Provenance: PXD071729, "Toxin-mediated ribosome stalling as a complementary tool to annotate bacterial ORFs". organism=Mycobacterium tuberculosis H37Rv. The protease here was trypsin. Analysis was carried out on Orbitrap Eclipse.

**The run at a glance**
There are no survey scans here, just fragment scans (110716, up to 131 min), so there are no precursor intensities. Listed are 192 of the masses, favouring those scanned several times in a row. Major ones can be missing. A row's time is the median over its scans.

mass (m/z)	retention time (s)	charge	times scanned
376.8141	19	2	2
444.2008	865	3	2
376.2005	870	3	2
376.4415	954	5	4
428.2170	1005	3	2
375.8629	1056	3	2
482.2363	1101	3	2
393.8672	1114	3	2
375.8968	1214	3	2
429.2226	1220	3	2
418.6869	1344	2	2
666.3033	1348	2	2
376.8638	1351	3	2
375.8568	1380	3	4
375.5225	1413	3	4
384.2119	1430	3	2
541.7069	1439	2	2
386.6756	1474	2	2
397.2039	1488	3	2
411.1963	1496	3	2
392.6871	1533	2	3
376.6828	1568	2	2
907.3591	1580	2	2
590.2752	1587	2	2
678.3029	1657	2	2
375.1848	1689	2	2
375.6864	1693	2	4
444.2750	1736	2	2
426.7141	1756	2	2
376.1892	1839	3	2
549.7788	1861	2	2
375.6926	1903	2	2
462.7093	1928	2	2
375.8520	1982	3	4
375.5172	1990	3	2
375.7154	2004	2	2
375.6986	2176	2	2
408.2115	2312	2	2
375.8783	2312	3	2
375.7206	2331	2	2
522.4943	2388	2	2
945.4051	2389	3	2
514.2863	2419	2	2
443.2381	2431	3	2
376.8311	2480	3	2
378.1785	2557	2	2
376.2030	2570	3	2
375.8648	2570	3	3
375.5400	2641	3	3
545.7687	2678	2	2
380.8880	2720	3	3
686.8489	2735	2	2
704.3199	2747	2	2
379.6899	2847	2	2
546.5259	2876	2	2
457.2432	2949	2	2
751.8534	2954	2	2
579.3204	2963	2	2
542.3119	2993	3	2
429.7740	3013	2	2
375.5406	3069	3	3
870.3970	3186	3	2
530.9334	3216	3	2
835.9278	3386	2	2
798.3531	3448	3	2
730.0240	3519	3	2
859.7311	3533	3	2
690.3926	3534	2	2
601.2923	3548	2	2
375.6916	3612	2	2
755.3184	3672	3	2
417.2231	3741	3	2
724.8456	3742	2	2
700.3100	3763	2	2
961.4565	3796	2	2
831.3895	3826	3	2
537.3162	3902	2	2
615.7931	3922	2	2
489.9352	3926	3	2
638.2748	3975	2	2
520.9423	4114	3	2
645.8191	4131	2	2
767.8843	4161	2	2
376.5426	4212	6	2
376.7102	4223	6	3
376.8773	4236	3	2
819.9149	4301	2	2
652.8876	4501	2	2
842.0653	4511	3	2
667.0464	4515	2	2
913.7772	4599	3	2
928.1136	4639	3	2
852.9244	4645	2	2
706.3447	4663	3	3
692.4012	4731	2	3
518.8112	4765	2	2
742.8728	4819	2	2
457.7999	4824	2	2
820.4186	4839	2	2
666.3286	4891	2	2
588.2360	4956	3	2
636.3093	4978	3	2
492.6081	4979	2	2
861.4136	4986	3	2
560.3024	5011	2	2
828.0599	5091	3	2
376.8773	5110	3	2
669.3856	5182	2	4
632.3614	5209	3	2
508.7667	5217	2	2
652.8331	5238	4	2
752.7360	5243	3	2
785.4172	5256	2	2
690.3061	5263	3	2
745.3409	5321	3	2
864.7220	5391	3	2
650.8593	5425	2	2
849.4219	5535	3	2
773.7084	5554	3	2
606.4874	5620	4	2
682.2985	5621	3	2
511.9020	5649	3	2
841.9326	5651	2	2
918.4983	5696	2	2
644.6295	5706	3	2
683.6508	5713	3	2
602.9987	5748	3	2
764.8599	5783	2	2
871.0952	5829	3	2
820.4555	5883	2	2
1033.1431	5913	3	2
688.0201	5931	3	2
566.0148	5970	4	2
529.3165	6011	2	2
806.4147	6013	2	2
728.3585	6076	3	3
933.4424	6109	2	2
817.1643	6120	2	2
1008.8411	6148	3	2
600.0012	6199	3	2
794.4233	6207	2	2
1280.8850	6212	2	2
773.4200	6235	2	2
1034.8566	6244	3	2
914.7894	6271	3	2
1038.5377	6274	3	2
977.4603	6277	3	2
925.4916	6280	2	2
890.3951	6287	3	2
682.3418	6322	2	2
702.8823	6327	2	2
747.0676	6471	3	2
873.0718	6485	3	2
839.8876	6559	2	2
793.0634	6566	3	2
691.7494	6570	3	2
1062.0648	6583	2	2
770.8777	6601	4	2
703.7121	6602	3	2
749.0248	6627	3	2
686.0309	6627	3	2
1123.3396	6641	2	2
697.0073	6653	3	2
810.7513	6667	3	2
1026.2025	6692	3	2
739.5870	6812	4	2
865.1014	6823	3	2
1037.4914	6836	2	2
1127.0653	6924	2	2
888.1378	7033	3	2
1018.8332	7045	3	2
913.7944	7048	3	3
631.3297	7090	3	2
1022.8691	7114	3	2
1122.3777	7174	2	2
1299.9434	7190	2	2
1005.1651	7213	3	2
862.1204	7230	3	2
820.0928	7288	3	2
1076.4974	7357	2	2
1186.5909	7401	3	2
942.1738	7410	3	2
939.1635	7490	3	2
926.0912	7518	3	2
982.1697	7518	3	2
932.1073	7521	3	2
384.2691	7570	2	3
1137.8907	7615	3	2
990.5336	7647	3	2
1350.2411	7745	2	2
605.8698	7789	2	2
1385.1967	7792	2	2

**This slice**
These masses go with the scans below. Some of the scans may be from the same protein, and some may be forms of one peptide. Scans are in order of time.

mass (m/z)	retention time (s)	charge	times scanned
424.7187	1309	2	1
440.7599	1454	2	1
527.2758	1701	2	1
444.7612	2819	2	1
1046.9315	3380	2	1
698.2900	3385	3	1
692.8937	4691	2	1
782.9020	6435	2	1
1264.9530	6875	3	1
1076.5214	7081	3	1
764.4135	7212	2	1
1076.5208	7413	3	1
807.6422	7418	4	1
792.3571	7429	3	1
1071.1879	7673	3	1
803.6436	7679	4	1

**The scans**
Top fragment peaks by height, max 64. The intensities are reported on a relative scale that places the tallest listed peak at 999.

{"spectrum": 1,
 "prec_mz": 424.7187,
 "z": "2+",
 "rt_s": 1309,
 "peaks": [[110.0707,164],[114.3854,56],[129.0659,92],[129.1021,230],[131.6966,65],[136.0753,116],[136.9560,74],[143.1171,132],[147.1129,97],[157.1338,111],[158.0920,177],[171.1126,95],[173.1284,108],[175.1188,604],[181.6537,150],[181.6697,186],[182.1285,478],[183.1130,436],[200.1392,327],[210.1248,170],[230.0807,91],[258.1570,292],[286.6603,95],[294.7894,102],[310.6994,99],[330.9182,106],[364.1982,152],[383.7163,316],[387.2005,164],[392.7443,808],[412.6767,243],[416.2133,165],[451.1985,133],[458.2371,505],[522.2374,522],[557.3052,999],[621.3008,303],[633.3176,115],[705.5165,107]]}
Putative peptide: QVVAEM[+15.9949]R
Chance of being right: 0.98
Source protein: Protein translocase subunit SecE (secE, P9WGN7)
Ions assigned:
175.1188: y1
451.1985: y3
522.2374: y4
621.3008: y5
158.0920: y1-NH3
258.1570: y2-CH4SO
387.2005: y3-CH4SO
458.2371: y4-CH4SO
557.3052: y5-CH4SO
210.1248: b2-H2O
200.1392: a2
416.2133: p-NH3²⁺

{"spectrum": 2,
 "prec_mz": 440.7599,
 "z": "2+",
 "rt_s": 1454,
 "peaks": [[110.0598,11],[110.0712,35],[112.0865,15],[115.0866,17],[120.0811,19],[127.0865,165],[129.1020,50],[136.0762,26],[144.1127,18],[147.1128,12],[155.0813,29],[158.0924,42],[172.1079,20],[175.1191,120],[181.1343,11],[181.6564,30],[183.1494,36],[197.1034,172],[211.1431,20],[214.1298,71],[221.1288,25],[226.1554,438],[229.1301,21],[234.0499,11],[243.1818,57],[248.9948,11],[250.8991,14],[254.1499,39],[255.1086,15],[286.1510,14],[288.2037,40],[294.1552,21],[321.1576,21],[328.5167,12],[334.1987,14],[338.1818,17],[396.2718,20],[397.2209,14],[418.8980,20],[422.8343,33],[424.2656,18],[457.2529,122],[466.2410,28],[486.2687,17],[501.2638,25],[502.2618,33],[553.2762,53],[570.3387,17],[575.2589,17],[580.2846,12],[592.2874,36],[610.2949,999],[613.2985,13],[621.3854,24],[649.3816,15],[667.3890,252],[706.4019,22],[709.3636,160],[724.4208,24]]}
Putative peptide: GRPLPGAGR
Chance of being right: 0.80
Not ruled out: another sequence or form (0.20)
Source protein: Possible bifunctional enzyme long-chain acyl-CoA synthase and lipase (Rv1683, O33185), if the peptide is right
Ions assigned:
175.1191: y1
457.2529: y5
229.1301: y5²⁺
570.3387: y6
667.3890: y7
334.1987: y7²⁺
214.1298: b2
424.2656: b4
649.3816: b7
706.4019: b8
158.0924: y1-NH3
286.1510: y3-NH3
197.1034: b2-NH3
294.1552: b3-NH3
396.2718: a4
621.3854: a7
112.0865: immonium R-NH3

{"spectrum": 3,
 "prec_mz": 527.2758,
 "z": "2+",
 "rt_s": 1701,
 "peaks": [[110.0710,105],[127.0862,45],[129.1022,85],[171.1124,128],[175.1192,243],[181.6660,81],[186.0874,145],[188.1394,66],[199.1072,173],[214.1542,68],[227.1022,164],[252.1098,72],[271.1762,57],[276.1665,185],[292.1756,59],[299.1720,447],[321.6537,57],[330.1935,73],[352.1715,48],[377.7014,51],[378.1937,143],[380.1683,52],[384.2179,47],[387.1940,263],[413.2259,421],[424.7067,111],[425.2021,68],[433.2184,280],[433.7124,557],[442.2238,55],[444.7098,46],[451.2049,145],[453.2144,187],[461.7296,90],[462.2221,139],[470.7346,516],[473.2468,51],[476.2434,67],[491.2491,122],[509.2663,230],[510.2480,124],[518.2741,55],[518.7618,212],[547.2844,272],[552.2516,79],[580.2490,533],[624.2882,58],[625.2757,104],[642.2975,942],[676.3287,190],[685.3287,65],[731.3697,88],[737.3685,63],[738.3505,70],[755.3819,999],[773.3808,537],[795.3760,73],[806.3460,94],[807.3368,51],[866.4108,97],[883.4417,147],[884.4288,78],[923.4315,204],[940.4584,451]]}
Putative peptide: LGQLNDHTR
Chance of being right: 0.99
Source protein: Possible bifunctional enzyme long-chain acyl-CoA synthase and lipase (Rv1683, O33185)
Ions assigned:
175.1192: y1
276.1665: y2
413.2259: y3
642.2975: y5
321.6537: y5²⁺
755.3819: y6
378.1937: y6²⁺
883.4417: y7
442.2238: y7²⁺
940.4584: y8
470.7346: y8²⁺
171.1124: b2
299.1720: b3
510.2480: y4-H2O
625.2757: y5-NH3
737.3685: y6-H2O
738.3505: y6-NH3
866.4108: y7-NH3
433.2184: y7-H2O²⁺
433.7124: y7-NH3²⁺
923.4315: y8-NH3
461.7296: y8-H2O²⁺
462.2221: y8-NH3²⁺
271.1762: a3
518.2741: p-H2O²⁺
518.7618: p-NH3²⁺
186.0874: internal GQ
110.0710: immonium H

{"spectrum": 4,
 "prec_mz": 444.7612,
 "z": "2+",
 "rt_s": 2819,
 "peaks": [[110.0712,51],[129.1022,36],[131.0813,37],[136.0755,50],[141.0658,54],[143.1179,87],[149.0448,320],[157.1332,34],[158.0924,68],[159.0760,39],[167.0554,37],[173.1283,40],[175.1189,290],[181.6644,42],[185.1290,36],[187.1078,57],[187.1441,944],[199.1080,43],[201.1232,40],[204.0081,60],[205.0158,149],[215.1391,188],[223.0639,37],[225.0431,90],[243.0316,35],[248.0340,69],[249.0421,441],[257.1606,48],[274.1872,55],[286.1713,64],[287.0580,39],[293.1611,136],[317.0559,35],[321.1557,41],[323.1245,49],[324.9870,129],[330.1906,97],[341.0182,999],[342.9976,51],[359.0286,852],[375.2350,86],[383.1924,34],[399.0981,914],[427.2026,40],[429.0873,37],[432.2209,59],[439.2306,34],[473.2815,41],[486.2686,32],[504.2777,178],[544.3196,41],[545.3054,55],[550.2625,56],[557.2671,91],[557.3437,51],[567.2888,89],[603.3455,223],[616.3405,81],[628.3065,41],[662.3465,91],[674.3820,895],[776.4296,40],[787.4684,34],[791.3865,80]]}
Putative peptide: TLAVETVR
Chance of being right: 0.99
Source protein: Possible bifunctional enzyme long-chain acyl-CoA synthase and lipase (Rv1683, O33185)
Ions assigned:
175.1189: y1
274.1872: y2
375.2350: y3
504.2777: y4
603.3455: y5
674.3820: y6
787.4684: y7
215.1391: b2
158.0924: y1-NH3
257.1606: y2-NH3
486.2686: y4-H2O
187.1441: a2

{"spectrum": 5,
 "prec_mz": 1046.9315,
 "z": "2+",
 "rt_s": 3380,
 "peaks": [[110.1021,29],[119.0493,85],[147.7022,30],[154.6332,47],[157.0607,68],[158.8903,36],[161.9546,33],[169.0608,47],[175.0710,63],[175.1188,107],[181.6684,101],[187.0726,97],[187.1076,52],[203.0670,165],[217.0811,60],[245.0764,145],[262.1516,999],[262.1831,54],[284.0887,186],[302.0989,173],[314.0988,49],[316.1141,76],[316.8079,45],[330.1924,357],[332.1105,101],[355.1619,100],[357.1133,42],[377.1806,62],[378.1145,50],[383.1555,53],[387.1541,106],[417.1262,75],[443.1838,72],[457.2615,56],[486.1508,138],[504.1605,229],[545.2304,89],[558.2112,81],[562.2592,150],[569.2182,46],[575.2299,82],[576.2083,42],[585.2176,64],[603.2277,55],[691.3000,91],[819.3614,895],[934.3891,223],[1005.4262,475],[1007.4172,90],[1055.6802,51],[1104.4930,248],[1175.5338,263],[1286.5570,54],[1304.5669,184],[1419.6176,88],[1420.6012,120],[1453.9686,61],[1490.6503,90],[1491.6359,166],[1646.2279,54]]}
Putative peptide: SDEGDVADEAVADGAENADSR
Chance of being right: 0.99
Source protein: Protein translocase subunit SecE (secE, P9WGN7)
Ions assigned:
175.1188: y1
262.1516: y2
377.1806: y3
562.2592: y5
691.3000: y6
819.3614: y8
934.3891: y9
1005.4262: y10
1104.4930: y11
1175.5338: y12
1304.5669: y13
1419.6176: y14
1490.6503: y15
203.0670: b2
332.1105: b3
504.1605: b5
603.2277: b6
545.2304: y5-NH3
1286.5570: y13-H2O
314.0988: b3-H2O
486.1508: b5-H2O
585.2176: b6-H2O
175.0710: a2
575.2299: a6
169.0608: internal EG-H2O
187.0726: internal EG
217.0811: internal DE-CO
245.0764: internal DE
284.0887: internal DEG-H2O
302.0989: internal DEG
316.1141: internal ADE
387.1541: internal ADEA
417.1262: internal DEGD

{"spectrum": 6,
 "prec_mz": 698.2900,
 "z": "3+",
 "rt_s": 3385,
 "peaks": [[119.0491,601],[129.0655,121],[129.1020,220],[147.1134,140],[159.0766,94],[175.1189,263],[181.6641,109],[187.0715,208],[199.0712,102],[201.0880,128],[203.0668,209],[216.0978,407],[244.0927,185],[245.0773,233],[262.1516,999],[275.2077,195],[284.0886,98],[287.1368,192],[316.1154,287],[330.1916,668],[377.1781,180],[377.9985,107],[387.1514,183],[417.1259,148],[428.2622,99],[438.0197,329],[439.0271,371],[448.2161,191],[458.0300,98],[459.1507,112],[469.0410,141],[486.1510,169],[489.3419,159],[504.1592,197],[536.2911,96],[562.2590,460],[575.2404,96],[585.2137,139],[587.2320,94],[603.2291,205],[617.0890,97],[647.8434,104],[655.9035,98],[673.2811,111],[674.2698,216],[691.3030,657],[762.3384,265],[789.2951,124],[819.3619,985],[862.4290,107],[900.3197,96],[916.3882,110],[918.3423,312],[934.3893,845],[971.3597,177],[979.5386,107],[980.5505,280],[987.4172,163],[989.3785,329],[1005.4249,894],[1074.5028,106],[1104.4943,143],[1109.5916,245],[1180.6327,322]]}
Same neutral mass as scan 5, in a different charge state and at about the same time. The peaks in common include that scan's y2, y3, y5, y6, y8, y9, y10 and y11.
Putative peptide: SDEGDVADEAVADGAENADSR
Chance of being right: 0.99
Source protein: Protein translocase subunit SecE (secE, P9WGN7)
Ions assigned:
175.1189: y1
262.1516: y2
377.1781: y3
448.2161: y4
562.2590: y5
691.3030: y6
762.3384: y7
819.3619: y8
934.3893: y9
1005.4249: y10
1104.4943: y11
203.0668: b2
504.1592: b5
603.2291: b6
674.2698: b7
789.2951: b8
918.3423: b9
989.3785: b10
216.0978: y4-NH3²⁺
987.4172: y10-H2O
486.1510: b5-H2O
585.2137: b6-H2O
900.3197: b9-H2O
971.3597: b10-H2O
129.0655: internal GA
159.0766: internal EG-CO
187.0715: internal EG
201.0880: internal EA
244.0927: internal EN
245.0773: internal DE
316.1154: internal ADE
387.1514: internal ADEA
417.1259: internal DEGD

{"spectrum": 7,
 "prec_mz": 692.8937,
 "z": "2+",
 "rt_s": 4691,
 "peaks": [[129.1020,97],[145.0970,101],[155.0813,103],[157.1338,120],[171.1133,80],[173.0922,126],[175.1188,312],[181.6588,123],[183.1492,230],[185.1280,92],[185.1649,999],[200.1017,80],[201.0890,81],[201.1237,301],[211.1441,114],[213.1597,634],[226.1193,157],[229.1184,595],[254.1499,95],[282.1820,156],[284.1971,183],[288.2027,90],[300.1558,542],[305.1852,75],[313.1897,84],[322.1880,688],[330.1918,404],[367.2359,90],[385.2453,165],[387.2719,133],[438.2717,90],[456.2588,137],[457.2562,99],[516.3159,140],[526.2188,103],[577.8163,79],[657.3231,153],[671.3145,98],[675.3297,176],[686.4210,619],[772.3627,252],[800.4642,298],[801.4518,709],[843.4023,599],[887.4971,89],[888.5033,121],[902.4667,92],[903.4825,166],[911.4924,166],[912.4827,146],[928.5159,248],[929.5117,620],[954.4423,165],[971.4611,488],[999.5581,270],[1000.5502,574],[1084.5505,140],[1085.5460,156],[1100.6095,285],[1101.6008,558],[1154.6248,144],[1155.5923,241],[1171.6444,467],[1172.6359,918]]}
Putative peptide: LVATAQN[+0.9840]GLEVLR
Chance of being right: 0.98
Source protein: Possible bifunctional enzyme long-chain acyl-CoA synthase and lipase (Rv1683, O33185)
Ions assigned:
175.1188: y1
288.2027: y2
387.2719: y3
516.3159: y4
686.4210: y6
801.4518: y7
929.5117: y8
1000.5502: y9
1101.6008: y10
1172.6359: y11
213.1597: b2
284.1971: b3
385.2453: b4
911.4924: y8-H2O
912.4827: y8-NH3
456.2588: y8-H2O²⁺
1084.5505: y10-NH3
1154.6248: y11-H2O
1155.5923: y11-NH3
577.8163: y11-H2O²⁺
367.2359: b4-H2O
438.2717: b5-H2O
185.1649: a2
145.0970: internal AT-CO
155.0813: internal AT-H2O
171.1133: internal VA
173.0922: internal AT
200.1017: internal AQ
201.1237: internal EV-CO
229.1184: internal EV
300.1558: internal GLE
1085.5460: y10-NH3 13C

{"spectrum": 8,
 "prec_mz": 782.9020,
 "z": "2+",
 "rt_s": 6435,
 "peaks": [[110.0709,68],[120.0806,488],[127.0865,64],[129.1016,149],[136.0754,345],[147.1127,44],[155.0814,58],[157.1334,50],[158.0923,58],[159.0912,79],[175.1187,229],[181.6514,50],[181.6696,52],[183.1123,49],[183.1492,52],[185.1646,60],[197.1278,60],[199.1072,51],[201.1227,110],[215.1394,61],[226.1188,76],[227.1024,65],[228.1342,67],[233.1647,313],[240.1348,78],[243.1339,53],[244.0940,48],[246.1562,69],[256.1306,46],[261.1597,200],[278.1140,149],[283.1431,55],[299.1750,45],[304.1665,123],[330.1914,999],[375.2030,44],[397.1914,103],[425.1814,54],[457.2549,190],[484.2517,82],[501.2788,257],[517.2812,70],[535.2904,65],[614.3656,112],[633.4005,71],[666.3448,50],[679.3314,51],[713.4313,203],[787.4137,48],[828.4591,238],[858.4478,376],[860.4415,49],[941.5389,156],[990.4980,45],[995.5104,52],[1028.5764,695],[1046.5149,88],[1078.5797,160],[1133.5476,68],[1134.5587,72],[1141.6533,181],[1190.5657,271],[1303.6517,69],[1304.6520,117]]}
Putative peptide: LFIGSGMPTGLWER selected as M+1
Chance of being right: 0.99
Source protein: Possible bifunctional enzyme long-chain acyl-CoA synthase and lipase (Rv1683, O33185)
Ions assigned:
175.1187: y1
304.1665: y2
858.4478: y7
1046.5149: y9
1133.5476: y10
1190.5657: y11
1303.6517: y12
261.1597: b2
158.0923: y1-NH3
233.1647: a2
256.1306: internal PTG
120.0806: immonium F
159.0912: immonium W
1134.5587: y10 13C
1304.6520: y12 13C

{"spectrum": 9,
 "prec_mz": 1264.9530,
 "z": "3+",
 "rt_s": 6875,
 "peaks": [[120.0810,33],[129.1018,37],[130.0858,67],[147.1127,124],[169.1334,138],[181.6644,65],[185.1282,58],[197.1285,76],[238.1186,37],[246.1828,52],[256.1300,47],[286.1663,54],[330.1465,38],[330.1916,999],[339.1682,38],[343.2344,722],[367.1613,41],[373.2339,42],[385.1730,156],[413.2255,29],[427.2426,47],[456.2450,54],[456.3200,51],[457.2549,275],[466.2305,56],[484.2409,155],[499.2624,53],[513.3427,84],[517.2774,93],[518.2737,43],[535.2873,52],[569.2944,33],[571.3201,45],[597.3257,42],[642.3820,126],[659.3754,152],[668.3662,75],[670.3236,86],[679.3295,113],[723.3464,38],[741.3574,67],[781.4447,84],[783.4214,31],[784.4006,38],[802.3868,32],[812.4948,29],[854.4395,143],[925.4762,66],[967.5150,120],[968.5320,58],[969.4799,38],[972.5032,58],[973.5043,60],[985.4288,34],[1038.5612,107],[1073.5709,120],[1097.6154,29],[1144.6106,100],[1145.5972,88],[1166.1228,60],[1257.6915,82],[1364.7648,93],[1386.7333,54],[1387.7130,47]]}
Putative peptide: unknown
Part of the spectrum fits: IALPGTEVWAIDGDGC[+57.0215]FQMTNQELATC[+57.0215]AVEGIPVK (3+), giving y1 147.1127, b2 185.1282, y2 246.1828, y3 343.2344, y4 456.3200, y5 513.3427, y6 642.3820, b8 781.4447, b10 1038.5612, y10 1073.5709, y11 1144.6106, y12 1257.6915, y13 1386.7333

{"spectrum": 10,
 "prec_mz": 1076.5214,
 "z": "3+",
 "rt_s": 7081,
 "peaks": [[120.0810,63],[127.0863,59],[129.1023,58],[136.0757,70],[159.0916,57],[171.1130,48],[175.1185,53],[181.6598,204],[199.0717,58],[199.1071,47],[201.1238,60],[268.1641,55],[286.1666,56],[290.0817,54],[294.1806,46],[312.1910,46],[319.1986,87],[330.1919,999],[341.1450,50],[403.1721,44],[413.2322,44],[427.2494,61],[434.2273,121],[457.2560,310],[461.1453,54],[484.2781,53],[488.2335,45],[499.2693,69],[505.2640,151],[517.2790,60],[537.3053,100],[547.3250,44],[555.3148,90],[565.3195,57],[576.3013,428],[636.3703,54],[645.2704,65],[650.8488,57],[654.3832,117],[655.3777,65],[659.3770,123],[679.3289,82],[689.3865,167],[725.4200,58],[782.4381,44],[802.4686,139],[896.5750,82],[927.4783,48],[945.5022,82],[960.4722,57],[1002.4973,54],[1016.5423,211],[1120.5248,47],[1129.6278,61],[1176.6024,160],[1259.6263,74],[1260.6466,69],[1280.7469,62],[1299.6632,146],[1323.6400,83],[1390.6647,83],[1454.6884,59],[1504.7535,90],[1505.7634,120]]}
Putative peptide: TPTIAAVAGYALGGGC[+57.0215]ELAMM[+15.9949]C[+57.0215]DVLIAADTAK
Chance of being right: 0.90
Not ruled out: TPTIAAVAGYALGGGC[+57.0215]ELAM[+15.9949]MC[+57.0215]DVLIAADTAK (0.10)
Too few site-determining ions to place the modification firmly.
Source protein: Probable enoyl-CoA hydratase EchA8 (echA8, P9WNN9)
Ions assigned (first sequence):
319.1986: y3
434.2273: y4
505.2640: y5
576.3013: y6
689.3865: y7
802.4686: y8
1176.6024: y11
1323.6400: y12
1454.6884: y13
199.1071: b2
484.2781: b5
555.3148: b6
654.3832: b7
725.4200: b8
782.4381: b9
945.5022: b10
1016.5423: b11
1129.6278: b12
129.1023: y1-H2O
201.1238: y2-NH3
488.2335: y5-NH3
1259.6263: y12-CH4SO
1390.6647: y13-CH4SO
537.3053: b6-H2O
636.3703: b7-H2O
171.1130: a2
290.0817: internal C[+57.0215]E
294.1806: internal PTI-H2O
312.1910: internal PTI
136.0757: immonium Y

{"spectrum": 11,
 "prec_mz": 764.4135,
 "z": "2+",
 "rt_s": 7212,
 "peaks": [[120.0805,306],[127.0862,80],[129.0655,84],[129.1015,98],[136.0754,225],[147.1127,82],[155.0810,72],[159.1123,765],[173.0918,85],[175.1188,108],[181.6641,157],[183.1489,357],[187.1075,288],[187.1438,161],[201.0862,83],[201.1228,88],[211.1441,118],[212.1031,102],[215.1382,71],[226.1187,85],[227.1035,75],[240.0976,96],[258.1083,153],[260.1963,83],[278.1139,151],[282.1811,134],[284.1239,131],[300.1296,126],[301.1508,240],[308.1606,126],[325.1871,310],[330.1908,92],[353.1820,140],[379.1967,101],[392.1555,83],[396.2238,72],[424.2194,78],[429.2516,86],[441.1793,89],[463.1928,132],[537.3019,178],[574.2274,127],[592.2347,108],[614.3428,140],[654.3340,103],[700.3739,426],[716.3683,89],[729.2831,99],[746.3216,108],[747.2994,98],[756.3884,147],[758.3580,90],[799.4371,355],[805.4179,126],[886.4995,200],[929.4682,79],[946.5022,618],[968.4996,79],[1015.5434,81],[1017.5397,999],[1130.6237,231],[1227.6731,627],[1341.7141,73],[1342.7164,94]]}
Putative peptide: SVNPIAFVYNYLK
Chance of being right: 0.99
Source protein: Protein translocase subunit SecE (secE, P9WGN7)
Ions assigned:
147.1127: y1
260.1963: y2
537.3019: y4
799.4371: y6
946.5022: y7
1017.5397: y8
1130.6237: y9
1227.6731: y10
614.3428: y10²⁺
1341.7141: y11
187.1075: b2
301.1508: b3
129.1015: y1-H2O
929.4682: y7-NH3
284.1239: b3-NH3
159.1123: a2
183.1489: internal PI-CO
211.1441: internal PI
212.1031: internal NP
278.1139: internal YN
282.1811: internal PIA
325.1871: internal NPI
396.2238: internal NPIA
429.2516: internal PIAF
441.1793: internal YNY
120.0805: immonium F
136.0754: immonium Y
1342.7164: y11 13C

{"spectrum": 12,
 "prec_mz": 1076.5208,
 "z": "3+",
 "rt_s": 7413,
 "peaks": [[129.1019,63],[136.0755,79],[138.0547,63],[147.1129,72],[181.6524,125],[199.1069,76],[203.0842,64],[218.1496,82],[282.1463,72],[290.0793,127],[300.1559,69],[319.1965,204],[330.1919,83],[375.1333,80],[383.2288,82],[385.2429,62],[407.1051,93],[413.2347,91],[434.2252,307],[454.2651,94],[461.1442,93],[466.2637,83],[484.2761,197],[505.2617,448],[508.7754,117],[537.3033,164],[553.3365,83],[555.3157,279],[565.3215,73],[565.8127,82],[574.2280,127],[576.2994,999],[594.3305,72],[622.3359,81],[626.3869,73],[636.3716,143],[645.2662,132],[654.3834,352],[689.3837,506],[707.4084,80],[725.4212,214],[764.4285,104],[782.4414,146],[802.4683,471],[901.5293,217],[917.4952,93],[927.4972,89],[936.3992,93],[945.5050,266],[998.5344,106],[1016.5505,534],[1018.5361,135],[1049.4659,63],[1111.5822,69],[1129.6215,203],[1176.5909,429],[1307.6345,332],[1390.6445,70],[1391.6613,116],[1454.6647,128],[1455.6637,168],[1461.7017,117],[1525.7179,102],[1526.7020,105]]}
Same precursor as scan 10, but 6 min later. A modification may sit on another residue here, which would move the fragments between the two sites. The peaks in common include that scan's y3, y4, y5, y6, y7, y8, y11 and y13.
Putative peptide: TPTIAAVAGYALGGGC[+57.0215]ELAM[+15.9949]MC[+57.0215]DVLIAADTAK
Chance of being right: 0.98
Source protein: Probable enoyl-CoA hydratase EchA8 (echA8, P9WNN9)
Ions assigned:
147.1129: y1
218.1496: y2
319.1965: y3
434.2252: y4
505.2617: y5
576.2994: y6
689.3837: y7
802.4683: y8
901.5293: y9
1176.5909: y11
1307.6345: y12
1454.6647: y13
1525.7179: y14
199.1069: b2
300.1559: b3
413.2347: b4
484.2761: b5
555.3157: b6
654.3834: b7
725.4212: b8
782.4414: b9
945.5050: b10
1016.5505: b11
1129.6215: b12
129.1019: y1-H2O
1461.7017: y14-CH4SO
282.1463: b3-H2O
466.2637: b5-H2O
537.3033: b6-H2O
636.3716: b7-H2O
707.4084: b8-H2O
764.4285: b9-H2O
927.4972: b10-H2O
998.5344: b11-H2O
385.2429: a4
626.3869: a7
290.0793: internal C[+57.0215]E
375.1333: internal C[+57.0215]DV
383.2288: internal PTIA
407.1051: internal MC[+57.0215]D
454.2651: internal PTIAA
553.3365: internal PTIAAV
136.0755: immonium Y
1455.6637: y13 13C

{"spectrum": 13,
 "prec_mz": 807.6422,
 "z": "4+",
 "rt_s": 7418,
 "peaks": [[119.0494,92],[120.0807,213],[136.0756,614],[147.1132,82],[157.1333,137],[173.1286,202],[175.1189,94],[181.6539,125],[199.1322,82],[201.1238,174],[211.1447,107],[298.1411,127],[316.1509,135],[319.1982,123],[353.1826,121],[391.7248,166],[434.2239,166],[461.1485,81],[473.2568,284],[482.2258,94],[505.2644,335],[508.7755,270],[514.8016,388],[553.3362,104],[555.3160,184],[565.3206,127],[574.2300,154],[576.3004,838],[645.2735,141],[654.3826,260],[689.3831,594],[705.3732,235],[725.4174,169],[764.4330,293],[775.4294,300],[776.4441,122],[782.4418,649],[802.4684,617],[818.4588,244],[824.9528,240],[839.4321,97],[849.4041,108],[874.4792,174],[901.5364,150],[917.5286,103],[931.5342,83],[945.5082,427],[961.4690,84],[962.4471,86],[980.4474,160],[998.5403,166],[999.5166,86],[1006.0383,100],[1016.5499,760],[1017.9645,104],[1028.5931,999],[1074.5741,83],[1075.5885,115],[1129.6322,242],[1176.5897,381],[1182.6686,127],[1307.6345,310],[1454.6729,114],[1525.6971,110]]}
Same neutral mass as scan 12, at another charge and at about the same time. Shared peaks include scan 12's y6, y7, y8, y9, y11, y12, y13 and y14.
Putative peptide: TPTIAAVAGYALGGGC[+57.0215]ELAM[+15.9949]MC[+57.0215]DVLIAADTAK
Chance of being right: 0.90
Not ruled out: TPTIAAVAGYALGGGC[+57.0215]ELAMM[+15.9949]C[+57.0215]DVLIAADTAK (0.05)
Too few site-determining ions to place the modification firmly.
Source protein: Probable enoyl-CoA hydratase EchA8 (echA8, P9WNN9)
Ions assigned (first sequence):
147.1132: y1
319.1982: y3
434.2239: y4
505.2644: y5
576.3004: y6
689.3831: y7
802.4684: y8
901.5364: y9
1176.5897: y11
1307.6345: y12
1454.6729: y13
1525.6971: y14
555.3160: b6
654.3826: b7
725.4174: b8
782.4418: b9
945.5082: b10
1016.5499: b11
1129.6322: b12
201.1238: y2-NH3
764.4330: b9-H2O
998.5403: b11-H2O
553.3362: internal PTIAAV
136.0756: immonium Y
Another precursor seems to contribute: IAAETFTDMLEATPLLQSAMLR (3+), giving y1 175.1189, y6 705.3732, y7 818.4588, b8 849.4041, b9 980.4474, y9 1028.5931

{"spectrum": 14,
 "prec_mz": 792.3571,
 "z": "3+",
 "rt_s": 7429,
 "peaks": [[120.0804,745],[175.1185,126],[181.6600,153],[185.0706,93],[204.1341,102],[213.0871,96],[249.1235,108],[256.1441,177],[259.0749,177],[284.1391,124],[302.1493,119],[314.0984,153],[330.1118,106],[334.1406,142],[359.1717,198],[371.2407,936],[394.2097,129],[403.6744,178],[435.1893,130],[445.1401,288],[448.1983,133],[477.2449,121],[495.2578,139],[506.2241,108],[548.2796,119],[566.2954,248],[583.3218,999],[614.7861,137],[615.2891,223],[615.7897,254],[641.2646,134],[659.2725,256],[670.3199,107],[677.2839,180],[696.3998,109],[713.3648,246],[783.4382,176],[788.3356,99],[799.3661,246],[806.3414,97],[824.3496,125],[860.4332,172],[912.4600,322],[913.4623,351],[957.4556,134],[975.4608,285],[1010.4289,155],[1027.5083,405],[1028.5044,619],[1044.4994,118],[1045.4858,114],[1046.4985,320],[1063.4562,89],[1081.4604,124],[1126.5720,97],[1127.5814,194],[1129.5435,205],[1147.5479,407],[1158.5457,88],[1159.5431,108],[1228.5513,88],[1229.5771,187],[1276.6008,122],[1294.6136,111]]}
Putative peptide: EM[+15.9949]ADLTFADAFTADFFATW[+3.9949]GK
Chance of being right: 0.90
Source protein: Probable enoyl-CoA hydratase EchA8 (echA8, P9WNN9)
Ions assigned:
204.1341: y2
394.2097: y3
495.2578: y4
566.2954: y5
713.3648: y6
860.4332: y7
975.4608: y8
1046.4985: y9
1147.5479: y10
1294.6136: y11
677.2839: b6
824.3496: b7
1081.4604: b10
477.2449: y4-H2O
548.2796: y5-H2O
957.4556: y8-H2O
1129.5435: y10-H2O
1276.6008: y11-H2O
213.0871: b2-CH4SO
259.0749: b2-H2O
330.1118: b3-H2O
445.1401: b4-H2O
659.2725: b6-H2O
806.3414: b7-H2O
334.1406: internal FAD
435.1893: internal TFAD
120.0804: immonium F

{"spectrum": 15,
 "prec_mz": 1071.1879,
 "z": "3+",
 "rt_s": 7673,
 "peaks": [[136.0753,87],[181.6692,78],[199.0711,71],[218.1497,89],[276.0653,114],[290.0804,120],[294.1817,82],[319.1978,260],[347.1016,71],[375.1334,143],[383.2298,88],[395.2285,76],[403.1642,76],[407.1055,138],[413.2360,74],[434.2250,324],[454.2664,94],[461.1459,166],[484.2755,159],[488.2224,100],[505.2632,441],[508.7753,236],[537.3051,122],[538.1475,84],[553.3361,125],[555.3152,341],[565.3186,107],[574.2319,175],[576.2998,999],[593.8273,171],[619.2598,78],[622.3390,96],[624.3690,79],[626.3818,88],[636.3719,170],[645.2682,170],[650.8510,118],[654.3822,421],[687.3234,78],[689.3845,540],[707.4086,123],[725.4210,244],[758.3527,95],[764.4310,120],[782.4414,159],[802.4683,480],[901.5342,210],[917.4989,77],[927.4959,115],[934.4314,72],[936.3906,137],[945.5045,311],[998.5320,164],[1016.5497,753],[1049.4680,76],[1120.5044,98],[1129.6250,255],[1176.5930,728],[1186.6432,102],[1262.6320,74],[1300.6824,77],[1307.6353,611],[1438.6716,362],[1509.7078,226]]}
Against scan 13, this peptide measures about 16.00 Da lighter. Shared peaks include that scan's y4, y5, y6, y7, y8, y9, y11 and y12. Shifted by that mass: that scan's y13 to 1438.6716, y14 to 1509.7078.
Putative peptide: TPTIAAVAGYALGGGC[+57.0215]ELAMMC[+57.0215]DVLIAADTAK
Chance of being right: 0.99
Source protein: Probable enoyl-CoA hydratase EchA8 (echA8, P9WNN9)
Ions assigned:
218.1497: y2
319.1978: y3
434.2250: y4
505.2632: y5
576.2998: y6
689.3845: y7
802.4683: y8
901.5342: y9
1176.5930: y11
1307.6353: y12
1438.6716: y13
1509.7078: y14
413.2360: b4
484.2755: b5
555.3152: b6
654.3822: b7
725.4210: b8
782.4414: b9
945.5045: b10
1016.5497: b11
1129.6250: b12
1186.6432: b13
1300.6824: b15
395.2285: b4-H2O
537.3051: b6-H2O
636.3719: b7-H2O
707.4086: b8-H2O
764.4310: b9-H2O
927.4959: b10-H2O
998.5320: b11-H2O
276.0653: internal C[+57.0215]D
290.0804: internal C[+57.0215]E
347.1016: internal GC[+57.0215]E
375.1334: internal C[+57.0215]DV
383.2298: internal PTIA
403.1642: internal C[+57.0215]EL
407.1055: internal MC[+57.0215]D
454.2664: internal PTIAA
538.1475: internal MMC[+57.0215]D
553.3361: internal PTIAAV
136.0753: immonium Y

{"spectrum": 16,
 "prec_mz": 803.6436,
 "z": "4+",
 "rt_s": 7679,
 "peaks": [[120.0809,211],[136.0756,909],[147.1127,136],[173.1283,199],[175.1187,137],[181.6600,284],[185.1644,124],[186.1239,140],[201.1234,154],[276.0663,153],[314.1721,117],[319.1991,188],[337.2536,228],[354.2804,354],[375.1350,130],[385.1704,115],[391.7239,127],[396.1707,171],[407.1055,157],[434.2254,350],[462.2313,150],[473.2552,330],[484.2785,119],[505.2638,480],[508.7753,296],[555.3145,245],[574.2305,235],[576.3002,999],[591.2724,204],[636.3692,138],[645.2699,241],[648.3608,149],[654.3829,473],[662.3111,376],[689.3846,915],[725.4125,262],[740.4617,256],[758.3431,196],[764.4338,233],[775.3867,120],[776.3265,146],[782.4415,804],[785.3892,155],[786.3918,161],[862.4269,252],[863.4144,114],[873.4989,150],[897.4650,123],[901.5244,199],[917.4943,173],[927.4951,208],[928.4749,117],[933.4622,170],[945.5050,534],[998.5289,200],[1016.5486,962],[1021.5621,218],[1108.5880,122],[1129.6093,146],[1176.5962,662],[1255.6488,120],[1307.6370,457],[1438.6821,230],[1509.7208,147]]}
The same neutral mass as scan 15, in a different charge state and at about the same time. Shared peaks include scan 15's y4, y5, y6, y7, y11, y12, y13 and y14.
Putative peptide: TPTIAAVAGYALGGGC[+57.0215]ELAMMC[+57.0215]DVLIAADTAK
Chance of being right: 0.98
Source protein: Probable enoyl-CoA hydratase EchA8 (echA8, P9WNN9)
Ions assigned:
147.1127: y1
319.1991: y3
434.2254: y4
505.2638: y5
576.3002: y6
689.3846: y7
1176.5962: y11
1307.6370: y12
1438.6821: y13
1509.7208: y14
484.2785: b5
555.3145: b6
654.3829: b7
725.4125: b8
782.4415: b9
945.5050: b10
1016.5486: b11
201.1234: y2-NH3
636.3692: b7-H2O
764.4338: b9-H2O
927.4951: b10-H2O
998.5289: b11-H2O
276.0663: internal C[+57.0215]D
314.1721: internal ELA
375.1350: internal C[+57.0215]DV
407.1055: internal MC[+57.0215]D
136.0756: immonium Y

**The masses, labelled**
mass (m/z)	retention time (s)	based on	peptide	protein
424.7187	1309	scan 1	QVVAEM[+15.9949]R	secE
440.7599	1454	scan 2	GRPLPGAGR (uncertain)	Possible bifunctional enzyme long-chain acyl-CoA synthase and lipase (O33185), if the peptide is right
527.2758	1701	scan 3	LGQLNDHTR	Possible bifunctional enzyme long-chain acyl-CoA synthase and lipase (O33185)
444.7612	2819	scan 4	TLAVETVR	Possible bifunctional enzyme long-chain acyl-CoA synthase and lipase (O33185)
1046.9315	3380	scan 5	SDEGDVADEAVADGAENADSR	secE
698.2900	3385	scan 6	SDEGDVADEAVADGAENADSR	secE
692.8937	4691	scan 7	LVATAQN[+0.9840]GLEVLR	Possible bifunctional enzyme long-chain acyl-CoA synthase and lipase (O33185)
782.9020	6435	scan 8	LFIGSGMPTGLWER selected as M+1	Possible bifunctional enzyme long-chain acyl-CoA synthase and lipase (O33185)
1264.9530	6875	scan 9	no label	-
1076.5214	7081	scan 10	TPTIAAVAGYALGGGC[+57.0215]ELAMM[+15.9949]C[+57.0215]DVLIAADTAK (site uncertain)	echA8
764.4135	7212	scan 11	SVNPIAFVYNYLK	secE
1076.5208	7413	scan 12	TPTIAAVAGYALGGGC[+57.0215]ELAM[+15.9949]MC[+57.0215]DVLIAADTAK	echA8
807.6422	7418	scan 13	TPTIAAVAGYALGGGC[+57.0215]ELAM[+15.9949]MC[+57.0215]DVLIAADTAK (site uncertain)	echA8
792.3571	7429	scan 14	EM[+15.9949]ADLTFADAFTADFFATW[+3.9949]GK	echA8
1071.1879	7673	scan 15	TPTIAAVAGYALGGGC[+57.0215]ELAMMC[+57.0215]DVLIAADTAK	echA8
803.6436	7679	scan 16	TPTIAAVAGYALGGGC[+57.0215]ELAMMC[+57.0215]DVLIAADTAK	echA8

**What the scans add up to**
- Scans 1, 5, 6 and 11: 3 peptides of Protein translocase subunit SecE (secE, P9WGN7). These scans cover residues 2-22 and 98-117 of its 161 residues.
- Scans 3, 4, 7 and 8: 4 peptides of Possible bifunctional enzyme long-chain acyl-CoA synthase and lipase (Rv1683, O33185). These scans cover residues 16-28, 424-431, 439-447 and 729-742 of its 999 residues. Scan 2 may belong here too.
- Scans 10, 12, 13, 14, 15 and 16: 2 peptides of Probable enoyl-CoA hydratase EchA8 (echA8, P9WNN9). These scans cover residues 69-89 and 95-126 of its 257 residues.